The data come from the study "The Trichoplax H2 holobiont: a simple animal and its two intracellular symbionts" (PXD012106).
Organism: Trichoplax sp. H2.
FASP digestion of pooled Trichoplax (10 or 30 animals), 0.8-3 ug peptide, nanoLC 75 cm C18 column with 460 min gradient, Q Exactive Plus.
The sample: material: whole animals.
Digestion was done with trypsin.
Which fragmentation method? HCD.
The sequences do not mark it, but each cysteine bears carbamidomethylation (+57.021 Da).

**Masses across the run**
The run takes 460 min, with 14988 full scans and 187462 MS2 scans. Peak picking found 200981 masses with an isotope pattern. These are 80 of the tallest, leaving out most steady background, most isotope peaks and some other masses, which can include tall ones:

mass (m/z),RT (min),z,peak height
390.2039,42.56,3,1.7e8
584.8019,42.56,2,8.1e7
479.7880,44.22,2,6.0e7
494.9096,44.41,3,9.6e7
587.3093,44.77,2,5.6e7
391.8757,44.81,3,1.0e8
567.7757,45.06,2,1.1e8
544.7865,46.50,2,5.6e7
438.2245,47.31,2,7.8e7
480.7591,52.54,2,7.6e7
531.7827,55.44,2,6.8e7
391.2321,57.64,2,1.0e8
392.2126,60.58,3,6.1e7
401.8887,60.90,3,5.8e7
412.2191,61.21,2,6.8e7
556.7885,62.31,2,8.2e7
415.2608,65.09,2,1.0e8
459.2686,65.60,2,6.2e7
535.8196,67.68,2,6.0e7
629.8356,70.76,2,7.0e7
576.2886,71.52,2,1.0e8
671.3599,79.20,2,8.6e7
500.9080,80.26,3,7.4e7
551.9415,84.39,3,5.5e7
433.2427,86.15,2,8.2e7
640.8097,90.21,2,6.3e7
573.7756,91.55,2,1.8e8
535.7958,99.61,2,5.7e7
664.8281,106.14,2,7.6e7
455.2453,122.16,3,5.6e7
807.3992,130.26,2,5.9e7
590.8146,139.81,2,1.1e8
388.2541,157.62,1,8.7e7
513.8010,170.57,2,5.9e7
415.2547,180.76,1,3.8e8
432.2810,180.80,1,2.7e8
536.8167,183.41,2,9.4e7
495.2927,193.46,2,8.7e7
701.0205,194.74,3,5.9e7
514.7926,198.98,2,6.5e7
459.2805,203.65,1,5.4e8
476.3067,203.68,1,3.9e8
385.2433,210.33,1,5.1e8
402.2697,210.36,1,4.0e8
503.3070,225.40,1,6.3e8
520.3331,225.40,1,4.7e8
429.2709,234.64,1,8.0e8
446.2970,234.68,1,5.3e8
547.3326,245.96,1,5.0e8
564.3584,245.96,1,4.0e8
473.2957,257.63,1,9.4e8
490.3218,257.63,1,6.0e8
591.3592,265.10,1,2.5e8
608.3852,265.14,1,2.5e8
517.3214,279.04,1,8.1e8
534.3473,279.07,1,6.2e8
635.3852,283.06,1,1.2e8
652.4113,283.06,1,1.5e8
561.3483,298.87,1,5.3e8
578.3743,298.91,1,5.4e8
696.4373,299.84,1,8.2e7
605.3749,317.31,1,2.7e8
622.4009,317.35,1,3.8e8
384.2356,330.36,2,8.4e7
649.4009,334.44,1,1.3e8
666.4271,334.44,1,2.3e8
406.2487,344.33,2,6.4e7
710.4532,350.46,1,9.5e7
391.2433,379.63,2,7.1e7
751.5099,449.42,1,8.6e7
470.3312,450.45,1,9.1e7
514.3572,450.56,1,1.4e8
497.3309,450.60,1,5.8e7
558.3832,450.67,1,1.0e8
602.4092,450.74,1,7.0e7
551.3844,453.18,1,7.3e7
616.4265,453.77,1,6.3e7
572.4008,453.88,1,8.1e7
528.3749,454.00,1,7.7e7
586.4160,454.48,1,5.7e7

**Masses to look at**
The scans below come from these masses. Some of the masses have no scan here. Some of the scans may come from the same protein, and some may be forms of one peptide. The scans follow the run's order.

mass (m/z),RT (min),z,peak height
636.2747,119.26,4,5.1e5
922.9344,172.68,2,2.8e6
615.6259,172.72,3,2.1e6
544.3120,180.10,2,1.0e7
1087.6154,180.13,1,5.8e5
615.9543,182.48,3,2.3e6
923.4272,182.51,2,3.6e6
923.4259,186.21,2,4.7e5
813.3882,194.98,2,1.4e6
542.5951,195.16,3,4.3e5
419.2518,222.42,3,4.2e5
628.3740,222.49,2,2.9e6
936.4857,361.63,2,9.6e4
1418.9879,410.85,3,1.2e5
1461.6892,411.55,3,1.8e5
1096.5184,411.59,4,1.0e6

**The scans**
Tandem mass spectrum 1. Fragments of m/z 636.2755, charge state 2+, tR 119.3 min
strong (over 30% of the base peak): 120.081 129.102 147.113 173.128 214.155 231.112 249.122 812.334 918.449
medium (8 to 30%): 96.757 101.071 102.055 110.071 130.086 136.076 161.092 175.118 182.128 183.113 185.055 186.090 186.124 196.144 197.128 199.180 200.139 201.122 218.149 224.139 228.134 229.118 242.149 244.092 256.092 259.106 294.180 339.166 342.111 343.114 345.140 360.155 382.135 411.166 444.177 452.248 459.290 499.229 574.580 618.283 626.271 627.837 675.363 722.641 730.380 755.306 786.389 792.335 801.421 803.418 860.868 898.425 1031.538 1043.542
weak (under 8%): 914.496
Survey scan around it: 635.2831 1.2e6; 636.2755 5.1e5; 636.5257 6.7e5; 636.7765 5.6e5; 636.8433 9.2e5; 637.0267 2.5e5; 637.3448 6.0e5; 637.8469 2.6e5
What it could be:
#1 TGDAM(ox)GMNMISK (confidence 25%)
#2 TGDAMGMNM(ox)ISK (confidence 15%)
#3 TGDAMGM(ox)NMISK (confidence 10%)
#4 something else (confidence 50%)
From: 3-hydroxy-3-methylglutaryl coenzyme A reductase (TRIADDRAFT_37359, B3RS07, Trichoplax adhaerens), if the peptide is right
Peak identities, assuming the first: [(129.102, "y1-H2O"), (130.086, "y1-NH3"), (147.113, "y1"), (256.092, "b3-H2O"), (345.140, "b4")]
Another precursor seems to contribute: QLIDQTDQIAK (2+), giving y2 218.149, b2 242.149, y4 459.290, y6 675.363, y8 918.449, y9 1031.538

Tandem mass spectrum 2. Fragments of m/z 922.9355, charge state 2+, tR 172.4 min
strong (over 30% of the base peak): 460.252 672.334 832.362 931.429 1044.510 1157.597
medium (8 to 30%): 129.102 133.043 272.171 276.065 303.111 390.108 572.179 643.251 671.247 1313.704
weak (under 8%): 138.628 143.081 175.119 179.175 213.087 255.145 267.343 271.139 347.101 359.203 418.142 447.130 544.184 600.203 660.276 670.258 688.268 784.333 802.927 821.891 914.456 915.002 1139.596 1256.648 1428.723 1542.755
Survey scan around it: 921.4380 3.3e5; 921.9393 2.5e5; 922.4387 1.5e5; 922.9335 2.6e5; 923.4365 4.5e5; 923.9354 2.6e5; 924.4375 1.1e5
What it could be:
#1 AACDNGVIIVCPDTSPR (confidence 99%)
From: S-formylglutathione hydrolase (TRIADDRAFT_20067, B3RKR2, Trichoplax adhaerens)
Peak identities: [(133.043, "imm C(cam)"), (143.081, "b2"), (175.119, "y1"), (213.087, "PD internal"), (255.145, "y2-NH3"), (271.139, "NGV internal"), (272.171, "y2"), (276.065, "CD internal"), (303.111, "b3"), (347.101, "ACD internal"), (359.203, "y3"), (390.108, "CDN internal"), (418.142, "b4"), (447.130, "CDNG internal"), (460.252, "y4"), (572.179, "b6-NH3"), (660.276, "a7"), (670.258, "b7-H2O"), (671.247, "b7-NH3"), (672.334, "y6"), (688.268, "b7"), (784.333, "b8-NH3"), (832.362, "y7"), (931.429, "y8"), (1044.510, "y9"), (1139.596, "y10-H2O"), (1157.597, "y10"), (1256.648, "y11"), (1313.704, "y12"), (1542.755, "y14")]

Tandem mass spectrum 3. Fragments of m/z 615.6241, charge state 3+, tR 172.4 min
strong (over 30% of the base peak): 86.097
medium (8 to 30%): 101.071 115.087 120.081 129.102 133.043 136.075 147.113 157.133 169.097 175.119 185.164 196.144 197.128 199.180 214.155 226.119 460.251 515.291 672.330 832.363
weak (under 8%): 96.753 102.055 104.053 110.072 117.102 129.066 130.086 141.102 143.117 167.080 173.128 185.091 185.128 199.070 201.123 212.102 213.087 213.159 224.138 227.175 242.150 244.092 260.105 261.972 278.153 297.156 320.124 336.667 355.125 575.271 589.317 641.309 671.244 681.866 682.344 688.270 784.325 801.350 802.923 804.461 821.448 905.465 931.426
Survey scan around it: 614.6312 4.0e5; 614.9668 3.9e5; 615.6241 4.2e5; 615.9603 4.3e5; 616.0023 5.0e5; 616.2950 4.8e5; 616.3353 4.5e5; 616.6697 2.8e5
Same neutral mass as scan 2, at another charge and at about the same time. The peaks in common include that scan's b7, y1, y4, y6, y7 and y8.
What it could be:
#1 AACDNGVIIVCPDTSPR (confidence 99%)
From: S-formylglutathione hydrolase (TRIADDRAFT_20067, B3RKR2, Trichoplax adhaerens)
Peak identities: [(86.097, "imm L/I"), (115.087, "a2"), (133.043, "imm C(cam)"), (175.119, "y1"), (336.667, "y6++"), (460.251, "y4"), (575.271, "y5"), (671.244, "b7-NH3"), (672.330, "y6"), (688.270, "b7"), (784.325, "b8-NH3"), (801.350, "b8"), (832.363, "y7"), (931.426, "y8")]

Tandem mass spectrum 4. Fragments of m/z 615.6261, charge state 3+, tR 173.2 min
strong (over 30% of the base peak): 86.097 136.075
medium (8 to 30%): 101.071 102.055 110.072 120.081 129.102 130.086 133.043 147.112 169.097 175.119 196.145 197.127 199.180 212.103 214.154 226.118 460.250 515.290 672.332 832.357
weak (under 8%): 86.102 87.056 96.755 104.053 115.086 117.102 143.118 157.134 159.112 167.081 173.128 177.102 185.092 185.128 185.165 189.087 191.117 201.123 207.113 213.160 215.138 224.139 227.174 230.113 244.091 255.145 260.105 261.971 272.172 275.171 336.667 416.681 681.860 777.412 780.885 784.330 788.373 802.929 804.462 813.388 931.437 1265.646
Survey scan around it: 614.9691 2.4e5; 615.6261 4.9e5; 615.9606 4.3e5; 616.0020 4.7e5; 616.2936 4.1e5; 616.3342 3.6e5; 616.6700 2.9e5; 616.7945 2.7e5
The same neutral mass as scan 2, in a different charge state. The peaks in common include scan 2's y1, y2, y4, y6, y7 and y8.
What it could be:
#1 AACDNGVIIVCPDTSPR (confidence 90%)
From: S-formylglutathione hydrolase (TRIADDRAFT_20067, B3RKR2, Trichoplax adhaerens)
Peak identities: [(86.097, "imm L/I"), (87.056, "imm N"), (115.086, "a2"), (133.043, "imm C(cam)"), (175.119, "y1"), (255.145, "y2-NH3"), (272.172, "y2"), (336.667, "y6++"), (416.681, "y7++"), (460.250, "y4"), (672.332, "y6"), (784.330, "b8-NH3"), (832.357, "y7"), (931.437, "y8")]

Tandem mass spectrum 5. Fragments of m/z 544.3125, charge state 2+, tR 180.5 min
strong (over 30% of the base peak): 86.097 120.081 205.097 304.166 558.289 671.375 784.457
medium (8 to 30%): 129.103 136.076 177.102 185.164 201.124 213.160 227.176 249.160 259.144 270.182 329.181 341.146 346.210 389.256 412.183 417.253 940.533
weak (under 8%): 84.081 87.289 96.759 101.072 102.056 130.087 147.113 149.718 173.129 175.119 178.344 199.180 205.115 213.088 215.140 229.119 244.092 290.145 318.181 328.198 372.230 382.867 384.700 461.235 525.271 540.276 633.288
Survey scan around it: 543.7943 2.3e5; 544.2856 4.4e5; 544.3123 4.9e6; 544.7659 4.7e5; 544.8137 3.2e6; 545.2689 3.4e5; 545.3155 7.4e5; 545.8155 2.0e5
What it could be:
#1 FGVILPDQAK (confidence 99%)
From: S-formylglutathione hydrolase (TRIADDRAFT_20067, B3RKR2, Trichoplax adhaerens)
Peak identities: [(84.081, "imm K-NH3"), (86.097, "imm L/I"), (101.072, "imm Q"), (120.081, "imm F"), (129.103, "y1-H2O"), (130.087, "y1-NH3"), (147.113, "y1"), (177.102, "a2"), (185.164, "VI-CO internal"), (199.180, "IL-CO internal"), (201.124, "y2-NH3"), (205.097, "b2"), (213.088, "PD internal"), (213.160, "VI internal"), (227.176, "IL internal"), (244.092, "DQ internal"), (270.182, "GVI internal"), (304.166, "b3"), (328.198, "y3-H2O"), (329.181, "y3-NH3"), (341.146, "PDQ internal"), (346.210, "y3"), (389.256, "a4"), (412.183, "PDQA internal"), (417.253, "b4"), (461.235, "y4"), (540.276, "y5-H2O"), (558.289, "y5"), (671.375, "y6"), (784.457, "y7")]

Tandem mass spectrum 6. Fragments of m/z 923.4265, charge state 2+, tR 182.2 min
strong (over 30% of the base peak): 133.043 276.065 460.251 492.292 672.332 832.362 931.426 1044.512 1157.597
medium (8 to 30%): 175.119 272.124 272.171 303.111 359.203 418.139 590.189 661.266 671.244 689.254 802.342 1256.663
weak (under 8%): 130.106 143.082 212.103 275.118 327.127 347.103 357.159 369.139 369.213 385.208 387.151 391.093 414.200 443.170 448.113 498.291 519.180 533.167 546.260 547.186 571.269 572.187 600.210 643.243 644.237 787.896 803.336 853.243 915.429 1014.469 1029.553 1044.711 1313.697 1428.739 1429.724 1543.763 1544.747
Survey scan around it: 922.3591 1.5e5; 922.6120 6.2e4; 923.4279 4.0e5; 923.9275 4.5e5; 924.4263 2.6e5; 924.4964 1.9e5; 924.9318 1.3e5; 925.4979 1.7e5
Relative to scan 4, this peptide measures about 0.98 Da heavier. Recurring here: that scan's y1, y2, y4, y6, y7 and y8.
What it could be:
#1 AACDN(deam)GVIIVCPDTSPR (confidence 99%)
From: S-formylglutathione hydrolase (TRIADDRAFT_20067, B3RKR2, Trichoplax adhaerens)
Peak identities: [(133.043, "imm C(cam)"), (143.082, "b2"), (175.119, "y1"), (272.124, "N(deam)GV internal"), (272.171, "y2"), (275.118, "a3"), (276.065, "CD internal"), (303.111, "b3"), (347.103, "ACD internal"), (357.159, "VCP internal"), (359.203, "y3"), (385.208, "N(deam)GVI internal"), (387.151, "DN(deam)GV internal"), (391.093, "CDN(deam) internal"), (418.139, "b4"), (448.113, "CDN(deam)G internal"), (460.251, "y4"), (533.167, "b5"), (590.189, "b6"), (671.244, "b7-H2O"), (672.332, "y6"), (689.254, "b7"), (802.342, "b8"), (832.362, "y7"), (915.429, "b9"), (931.426, "y8"), (1044.512, "y9"), (1157.597, "y10"), (1256.663, "y11"), (1313.697, "y12")]

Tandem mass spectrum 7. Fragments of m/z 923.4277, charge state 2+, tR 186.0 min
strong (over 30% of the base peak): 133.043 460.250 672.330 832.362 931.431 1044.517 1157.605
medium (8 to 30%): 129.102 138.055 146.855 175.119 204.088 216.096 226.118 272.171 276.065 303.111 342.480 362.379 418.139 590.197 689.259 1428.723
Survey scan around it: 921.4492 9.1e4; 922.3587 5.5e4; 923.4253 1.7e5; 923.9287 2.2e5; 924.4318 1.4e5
The same precursor as scan 6, but 4 min later. The peaks in common include scan 6's y1, y2, y4, y6, y7, y8, y9 and y10.
What it could be:
#1 AACDN(deam)GVIIVCPDTSPR (confidence 95%)
From: S-formylglutathione hydrolase (TRIADDRAFT_20067, B3RKR2, Trichoplax adhaerens)
Peak identities: [(133.043, "imm C(cam)"), (175.119, "y1"), (272.171, "y2"), (276.065, "CD internal"), (303.111, "b3"), (418.139, "b4"), (460.250, "y4"), (590.197, "b6"), (672.330, "y6"), (689.259, "b7"), (832.362, "y7"), (931.431, "y8"), (1044.517, "y9"), (1157.605, "y10"), (1428.723, "y13")]

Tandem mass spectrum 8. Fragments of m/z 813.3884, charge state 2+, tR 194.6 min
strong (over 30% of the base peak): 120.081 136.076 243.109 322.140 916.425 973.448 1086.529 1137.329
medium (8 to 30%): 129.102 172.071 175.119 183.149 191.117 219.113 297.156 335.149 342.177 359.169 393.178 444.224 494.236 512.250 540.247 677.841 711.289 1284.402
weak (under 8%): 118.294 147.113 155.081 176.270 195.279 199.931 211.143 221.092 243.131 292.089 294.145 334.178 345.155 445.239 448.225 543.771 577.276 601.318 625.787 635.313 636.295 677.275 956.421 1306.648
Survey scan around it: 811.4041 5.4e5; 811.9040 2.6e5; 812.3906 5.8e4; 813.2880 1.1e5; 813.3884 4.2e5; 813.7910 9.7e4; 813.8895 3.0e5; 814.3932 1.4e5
What it could be:
#1 AFTGYLGPNQESWR (confidence 99%)
From: S-formylglutathione hydrolase (TRIADDRAFT_20067, B3RKR2, Trichoplax adhaerens)
Peak identities: [(120.081, "imm F"), (136.076, "imm Y"), (155.081, "GP internal"), (175.119, "y1"), (191.117, "a2"), (219.113, "b2"), (221.092, "GY internal"), (243.109, "NQ internal"), (322.140, "TGY internal"), (334.178, "GYL internal"), (359.169, "b4-H2O"), (448.225, "y3"), (512.250, "a5"), (540.247, "b5"), (543.771, "y9++"), (577.276, "y4"), (635.313, "b6-H2O"), (916.425, "y7"), (956.421, "y8-NH3"), (973.448, "y8"), (1086.529, "y9")]

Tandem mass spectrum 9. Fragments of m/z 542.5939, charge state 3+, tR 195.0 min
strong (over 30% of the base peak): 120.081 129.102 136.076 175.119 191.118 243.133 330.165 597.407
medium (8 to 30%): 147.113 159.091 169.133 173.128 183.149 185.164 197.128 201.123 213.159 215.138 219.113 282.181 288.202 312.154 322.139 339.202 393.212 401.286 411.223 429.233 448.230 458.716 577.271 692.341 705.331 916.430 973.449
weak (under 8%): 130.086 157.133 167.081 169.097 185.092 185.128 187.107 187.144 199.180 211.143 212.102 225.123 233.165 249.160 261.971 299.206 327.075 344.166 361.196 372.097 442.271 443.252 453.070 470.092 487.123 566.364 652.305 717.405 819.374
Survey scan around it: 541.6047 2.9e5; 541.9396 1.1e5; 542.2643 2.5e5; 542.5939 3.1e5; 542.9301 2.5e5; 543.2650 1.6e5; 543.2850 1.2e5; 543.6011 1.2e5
The same neutral mass as scan 8, in a different charge state and at about the same time. The peaks in common include that scan's b2, y1, y3, y4, y7 and y8.
What it could be:
#1 AFTGYLGPNQESWR (confidence 99%)
From: S-formylglutathione hydrolase (TRIADDRAFT_20067, B3RKR2, Trichoplax adhaerens)
Peak identities: [(120.081, "imm F"), (136.076, "imm Y"), (159.091, "imm W"), (175.119, "y1"), (191.118, "a2"), (212.102, "PN internal"), (219.113, "b2"), (322.139, "TGY internal"), (361.196, "y2"), (448.230, "y3"), (458.716, "y7++"), (577.271, "y4"), (692.341, "b7-H2O"), (705.331, "y5"), (819.374, "y6"), (916.430, "y7"), (973.449, "y8")]

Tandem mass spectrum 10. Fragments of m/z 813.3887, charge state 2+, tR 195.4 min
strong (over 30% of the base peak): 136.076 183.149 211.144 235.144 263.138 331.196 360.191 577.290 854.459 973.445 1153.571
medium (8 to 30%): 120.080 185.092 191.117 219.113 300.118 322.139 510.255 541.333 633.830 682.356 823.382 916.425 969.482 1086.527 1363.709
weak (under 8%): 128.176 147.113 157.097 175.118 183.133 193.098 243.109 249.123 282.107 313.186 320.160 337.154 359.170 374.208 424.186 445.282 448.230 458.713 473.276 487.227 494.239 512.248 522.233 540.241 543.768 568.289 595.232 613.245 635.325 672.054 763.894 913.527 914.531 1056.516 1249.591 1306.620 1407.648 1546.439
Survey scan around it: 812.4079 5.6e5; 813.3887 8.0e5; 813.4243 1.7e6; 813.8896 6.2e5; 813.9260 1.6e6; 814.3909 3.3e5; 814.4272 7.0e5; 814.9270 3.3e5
The same precursor as scan 8. Shared peaks include scan 8's b2, b5, y1, y3, y7, y8, y9 and y9++.
What it could be:
#1 AFTGYLGPNQESWR (confidence 99%)
From: S-formylglutathione hydrolase (TRIADDRAFT_20067, B3RKR2, Trichoplax adhaerens)
Peak identities: [(120.080, "imm F"), (136.076, "imm Y"), (175.118, "y1"), (191.117, "a2"), (219.113, "b2"), (320.160, "b3"), (322.139, "TGY internal"), (359.170, "b4-H2O"), (448.230, "y3"), (458.713, "y7++"), (487.227, "y8++"), (512.248, "a5"), (522.233, "b5-H2O"), (540.241, "b5"), (543.768, "y9++"), (635.325, "b6-H2O"), (916.425, "y7"), (973.445, "y8"), (1086.527, "y9"), (1249.591, "y10"), (1306.620, "y11"), (1407.648, "y12")]
Another precursor seems to contribute: VYPLPSDPSEPLPSK (2+), giving y1 147.113, b2 263.138, y3 331.196, b3 360.191, b4 473.276, y5 541.333, y8 854.459, y9 969.482, y10 1056.516, y11 1153.571, y13 1363.709

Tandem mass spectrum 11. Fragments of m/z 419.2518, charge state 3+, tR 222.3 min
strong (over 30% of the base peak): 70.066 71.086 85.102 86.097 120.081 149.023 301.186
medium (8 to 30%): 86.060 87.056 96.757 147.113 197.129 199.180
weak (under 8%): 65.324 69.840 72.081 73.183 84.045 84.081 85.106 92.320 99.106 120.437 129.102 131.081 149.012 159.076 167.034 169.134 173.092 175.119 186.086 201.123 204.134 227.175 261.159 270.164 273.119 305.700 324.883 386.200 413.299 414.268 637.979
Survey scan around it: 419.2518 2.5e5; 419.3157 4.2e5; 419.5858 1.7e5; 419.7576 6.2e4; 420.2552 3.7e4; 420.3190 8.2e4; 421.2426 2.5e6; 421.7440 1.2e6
What it could be:
#1 IISANFPVIPGK (confidence 98%)
From: S-formylglutathione hydrolase (TRIADDRAFT_20067, B3RKR2, Trichoplax adhaerens)
Peak identities: [(70.066, "imm P"), (72.081, "imm V"), (84.081, "imm K-NH3"), (86.097, "imm L/I"), (87.056, "imm N"), (120.081, "imm F"), (129.102, "y1-H2O"), (131.081, "SA-CO internal"), (147.113, "y1"), (159.076, "SA internal"), (169.134, "PV-CO internal"), (186.086, "AN internal"), (197.129, "PV internal"), (199.180, "a2"), (201.123, "IS internal"), (204.134, "y2"), (227.175, "b2"), (273.119, "SAN internal"), (301.186, "y3"), (305.700, "y6++"), (386.200, "ISAN internal"), (414.268, "y4")]

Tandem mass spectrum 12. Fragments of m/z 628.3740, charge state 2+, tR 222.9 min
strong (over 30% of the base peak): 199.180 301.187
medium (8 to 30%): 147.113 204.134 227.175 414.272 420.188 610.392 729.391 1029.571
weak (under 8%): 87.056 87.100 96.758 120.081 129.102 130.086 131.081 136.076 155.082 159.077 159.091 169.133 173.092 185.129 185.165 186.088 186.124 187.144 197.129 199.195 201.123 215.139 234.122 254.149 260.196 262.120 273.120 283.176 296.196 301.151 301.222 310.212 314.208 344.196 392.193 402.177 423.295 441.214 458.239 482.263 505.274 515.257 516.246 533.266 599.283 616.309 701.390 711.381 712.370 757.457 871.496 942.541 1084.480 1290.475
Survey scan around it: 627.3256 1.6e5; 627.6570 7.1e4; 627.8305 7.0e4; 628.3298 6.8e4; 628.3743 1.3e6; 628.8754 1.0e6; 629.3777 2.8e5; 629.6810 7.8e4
The same neutral mass as scan 11, in a different charge state. The peaks in common include that scan's b2, y1, y2, y3 and y4.
What it could be:
#1 IISANFPVIPGK (confidence 99%)
From: S-formylglutathione hydrolase (TRIADDRAFT_20067, B3RKR2, Trichoplax adhaerens)
Peak identities: [(87.056, "imm N"), (120.081, "imm F"), (129.102, "y1-H2O"), (130.086, "y1-NH3"), (131.081, "SA-CO internal"), (147.113, "y1"), (155.082, "PG internal"), (159.077, "SA internal"), (169.133, "PV-CO internal"), (186.088, "AN internal"), (186.124, "y2-H2O"), (197.129, "PV internal"), (199.180, "a2"), (201.123, "IS internal"), (204.134, "y2"), (227.175, "b2"), (234.122, "NF-CO internal"), (262.120, "NF internal"), (273.120, "SAN internal"), (283.176, "y3-H2O"), (296.196, "b3-H2O"), (301.187, "y3"), (310.212, "PVI internal"), (314.208, "b3"), (344.196, "FPV internal"), (414.272, "y4"), (420.188, "SANF internal"), (458.239, "NFPV internal"), (482.263, "b5-NH3"), (610.392, "y6"), (757.457, "y7"), (871.496, "y8"), (942.541, "y9"), (1029.571, "y10")]

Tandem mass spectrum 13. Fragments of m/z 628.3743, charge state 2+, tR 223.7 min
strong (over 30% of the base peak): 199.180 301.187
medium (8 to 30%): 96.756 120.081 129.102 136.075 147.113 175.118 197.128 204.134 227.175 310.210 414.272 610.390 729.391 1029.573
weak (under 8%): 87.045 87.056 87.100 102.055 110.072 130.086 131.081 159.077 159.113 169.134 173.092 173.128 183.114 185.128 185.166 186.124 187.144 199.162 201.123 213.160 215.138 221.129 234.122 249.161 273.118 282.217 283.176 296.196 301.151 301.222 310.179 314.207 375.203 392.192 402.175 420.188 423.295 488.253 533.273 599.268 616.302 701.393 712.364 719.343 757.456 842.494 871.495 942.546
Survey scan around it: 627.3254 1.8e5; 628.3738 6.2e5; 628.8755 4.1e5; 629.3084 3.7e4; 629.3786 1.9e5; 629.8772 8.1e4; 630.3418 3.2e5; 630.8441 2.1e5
Same neutral mass as scan 11, at another charge. The peaks in common include scan 11's b2, y1, y2, y3 and y4.
What it could be:
#1 IISANFPVIPGK (confidence 99%)
From: S-formylglutathione hydrolase (TRIADDRAFT_20067, B3RKR2, Trichoplax adhaerens)
Peak identities: [(87.056, "imm N"), (120.081, "imm F"), (129.102, "y1-H2O"), (130.086, "y1-NH3"), (131.081, "SA-CO internal"), (147.113, "y1"), (159.077, "SA internal"), (169.134, "PV-CO internal"), (173.128, "IS-CO internal"), (183.114, "IS-H2O internal"), (185.166, "VI-CO internal"), (186.124, "y2-H2O"), (197.128, "PV internal"), (199.180, "a2"), (201.123, "IS internal"), (204.134, "y2"), (213.160, "VI internal"), (227.175, "b2"), (273.118, "SAN internal"), (283.176, "y3-H2O"), (296.196, "b3-H2O"), (301.187, "y3"), (310.210, "PVI internal"), (314.207, "b3"), (414.272, "y4"), (420.188, "SANF internal"), (610.390, "y6"), (757.456, "y7"), (871.495, "y8"), (942.546, "y9"), (1029.573, "y10")]

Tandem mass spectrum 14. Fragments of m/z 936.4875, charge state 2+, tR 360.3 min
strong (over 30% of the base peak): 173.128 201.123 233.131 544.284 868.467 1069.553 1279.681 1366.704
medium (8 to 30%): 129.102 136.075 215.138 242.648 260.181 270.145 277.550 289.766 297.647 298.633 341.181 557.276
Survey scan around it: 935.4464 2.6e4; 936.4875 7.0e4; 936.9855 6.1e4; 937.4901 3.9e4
What it could be:
#1 SLSAFSPISNPINGPWGK (confidence 90%)
From: S-formylglutathione hydrolase (TRIADDRAFT_20067, B3RKR2, Trichoplax adhaerens)
Peak identities: [(129.102, "y1-H2O"), (173.128, "a2"), (201.123, "b2"), (270.145, "b3-H2O"), (341.181, "b4-H2O"), (544.284, "y5"), (868.467, "y8"), (1069.553, "y10"), (1279.681, "y12"), (1366.704, "y13")]

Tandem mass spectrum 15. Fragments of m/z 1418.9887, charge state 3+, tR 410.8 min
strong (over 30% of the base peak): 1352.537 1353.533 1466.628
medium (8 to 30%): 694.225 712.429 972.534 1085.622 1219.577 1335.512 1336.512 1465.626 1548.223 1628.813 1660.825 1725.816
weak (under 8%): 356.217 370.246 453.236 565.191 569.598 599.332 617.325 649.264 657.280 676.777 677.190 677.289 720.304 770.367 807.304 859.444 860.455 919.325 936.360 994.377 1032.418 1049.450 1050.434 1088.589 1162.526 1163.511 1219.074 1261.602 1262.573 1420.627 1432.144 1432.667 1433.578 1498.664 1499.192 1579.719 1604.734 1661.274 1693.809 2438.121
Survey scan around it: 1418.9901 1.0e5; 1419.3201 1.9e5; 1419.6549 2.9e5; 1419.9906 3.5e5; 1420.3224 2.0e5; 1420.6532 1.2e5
What it could be:
#1 NYDGDEIELLVDQGAADPYLKDELLLPNFCNACNNNK (confidence 90%)
From: S-formylglutathione hydrolase (TRIADDRAFT_20067, B3RKR2, Trichoplax adhaerens)
Peak identities: [(356.217, "IEL internal"), (565.191, "b5"), (617.325, "PYLKD internal"), (649.264, "y5"), (676.777, "y11++"), (694.225, "b6"), (720.304, "y6"), (807.304, "b7"), (919.325, "b8-NH3"), (936.360, "b8"), (994.377, "y8"), (1032.418, "b9-NH3"), (1049.450, "b9"), (1162.526, "b10"), (1219.074, "y20++"), (1261.602, "b11"), (1335.512, "y11-NH3"), (1336.512, "y11-NH3 13C"), (1352.537, "y11"), (1353.533, "y11 13C"), (1465.626, "y12"), (1466.628, "y12 13C")]

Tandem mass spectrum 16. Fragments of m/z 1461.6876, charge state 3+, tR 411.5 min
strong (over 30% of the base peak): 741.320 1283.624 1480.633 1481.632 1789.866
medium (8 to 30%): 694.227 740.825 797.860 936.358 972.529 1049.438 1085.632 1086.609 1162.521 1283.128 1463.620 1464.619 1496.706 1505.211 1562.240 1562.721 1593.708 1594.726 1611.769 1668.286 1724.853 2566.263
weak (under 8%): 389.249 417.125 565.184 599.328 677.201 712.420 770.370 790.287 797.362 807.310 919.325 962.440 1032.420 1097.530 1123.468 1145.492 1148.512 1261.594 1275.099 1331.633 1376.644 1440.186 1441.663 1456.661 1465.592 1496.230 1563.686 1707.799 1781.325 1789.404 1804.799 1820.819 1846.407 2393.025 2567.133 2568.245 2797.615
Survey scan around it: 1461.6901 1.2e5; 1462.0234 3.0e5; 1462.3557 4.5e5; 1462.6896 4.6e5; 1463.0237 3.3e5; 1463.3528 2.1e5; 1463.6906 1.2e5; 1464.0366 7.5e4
Relative to scan 15, the neutral mass is about 128.10 Da heavier. Recurring here: scan 15's b5, b6, b7, b8, b9, b10 and b11. Moved by the same mass, divided by the ion's charge: scan 15's y11 to 1480.633 (y12 here), y11++ to 740.825 (y12++ here), y12 to 1593.708 (y13 here), y20++ to 1283.128 (y21++ here).
What it could be:
#1 NYDGDEIELLVDQGAADPYLKDELLLPNFCNACNNNKK (confidence 90%)
From: S-formylglutathione hydrolase (TRIADDRAFT_20067, B3RKR2, Trichoplax adhaerens)
Peak identities: [(389.249, "y3"), (417.125, "DGDE internal"), (565.184, "b5"), (677.201, "b6-NH3"), (694.227, "b6"), (740.825, "y12++"), (790.287, "b7-NH3"), (797.362, "y13++"), (807.310, "b7"), (919.325, "b8-NH3"), (936.358, "b8"), (962.440, "y8"), (1032.420, "b9-NH3"), (1049.438, "b9"), (1145.492, "b10-NH3"), (1162.521, "b10"), (1261.594, "b11"), (1283.128, "y21++"), (1283.624, "y21++ 13C"), (1331.633, "y22-H2O++"), (1440.186, "y25++"), (1463.620, "y12-NH3"), (1464.619, "y12-NH3 13C"), (1480.633, "y12"), (1481.632, "y12 13C"), (1593.708, "y13")]

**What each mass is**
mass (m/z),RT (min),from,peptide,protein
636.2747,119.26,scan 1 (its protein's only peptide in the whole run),TGDAM(ox)GMNMISK (only a guess),"3-hydroxy-3-methylglutaryl coenzyme A reductase (B3RS07), if the peptide is right (rests on one peptide)"
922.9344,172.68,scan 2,AACDNGVIIVCPDTSPR,S-formylglutathione hydrolase (B3RKR2)
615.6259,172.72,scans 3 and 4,AACDNGVIIVCPDTSPR,S-formylglutathione hydrolase (B3RKR2)
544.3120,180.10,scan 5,FGVILPDQAK,S-formylglutathione hydrolase (B3RKR2)
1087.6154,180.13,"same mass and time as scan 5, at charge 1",FGVILPDQAK,S-formylglutathione hydrolase (B3RKR2)
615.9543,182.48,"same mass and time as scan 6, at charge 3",AACDN(deam)GVIIVCPDTSPR,S-formylglutathione hydrolase (B3RKR2)
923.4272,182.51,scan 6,AACDN(deam)GVIIVCPDTSPR,S-formylglutathione hydrolase (B3RKR2)
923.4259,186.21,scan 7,AACDN(deam)GVIIVCPDTSPR,S-formylglutathione hydrolase (B3RKR2)
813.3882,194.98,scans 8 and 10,AFTGYLGPNQESWR,S-formylglutathione hydrolase (B3RKR2)
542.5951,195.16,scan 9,AFTGYLGPNQESWR,S-formylglutathione hydrolase (B3RKR2)
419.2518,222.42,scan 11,IISANFPVIPGK,S-formylglutathione hydrolase (B3RKR2)
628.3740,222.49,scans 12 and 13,IISANFPVIPGK,S-formylglutathione hydrolase (B3RKR2)
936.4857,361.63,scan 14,SLSAFSPISNPINGPWGK,S-formylglutathione hydrolase (B3RKR2)
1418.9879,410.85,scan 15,NYDGDEIELLVDQGAADPYLKDELLLPNFCNACNNNK,S-formylglutathione hydrolase (B3RKR2)
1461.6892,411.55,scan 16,NYDGDEIELLVDQGAADPYLKDELLLPNFCNACNNNKK,S-formylglutathione hydrolase (B3RKR2)
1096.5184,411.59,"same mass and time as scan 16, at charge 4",NYDGDEIELLVDQGAADPYLKDELLLPNFCNACNNNKK,S-formylglutathione hydrolase (B3RKR2)

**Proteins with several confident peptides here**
- Scans 2, 3, 4, 5, 6, 7, 8, 9, 10, 11, 12, 13, 14, 15 and 16: 7 peptides of S-formylglutathione hydrolase (TRIADDRAFT_20067, B3RKR2, Trichoplax adhaerens). These scans cover residues 34-43, 72-88, 133-144, 170-187, 189-202 and 212-249 of its 283 residues.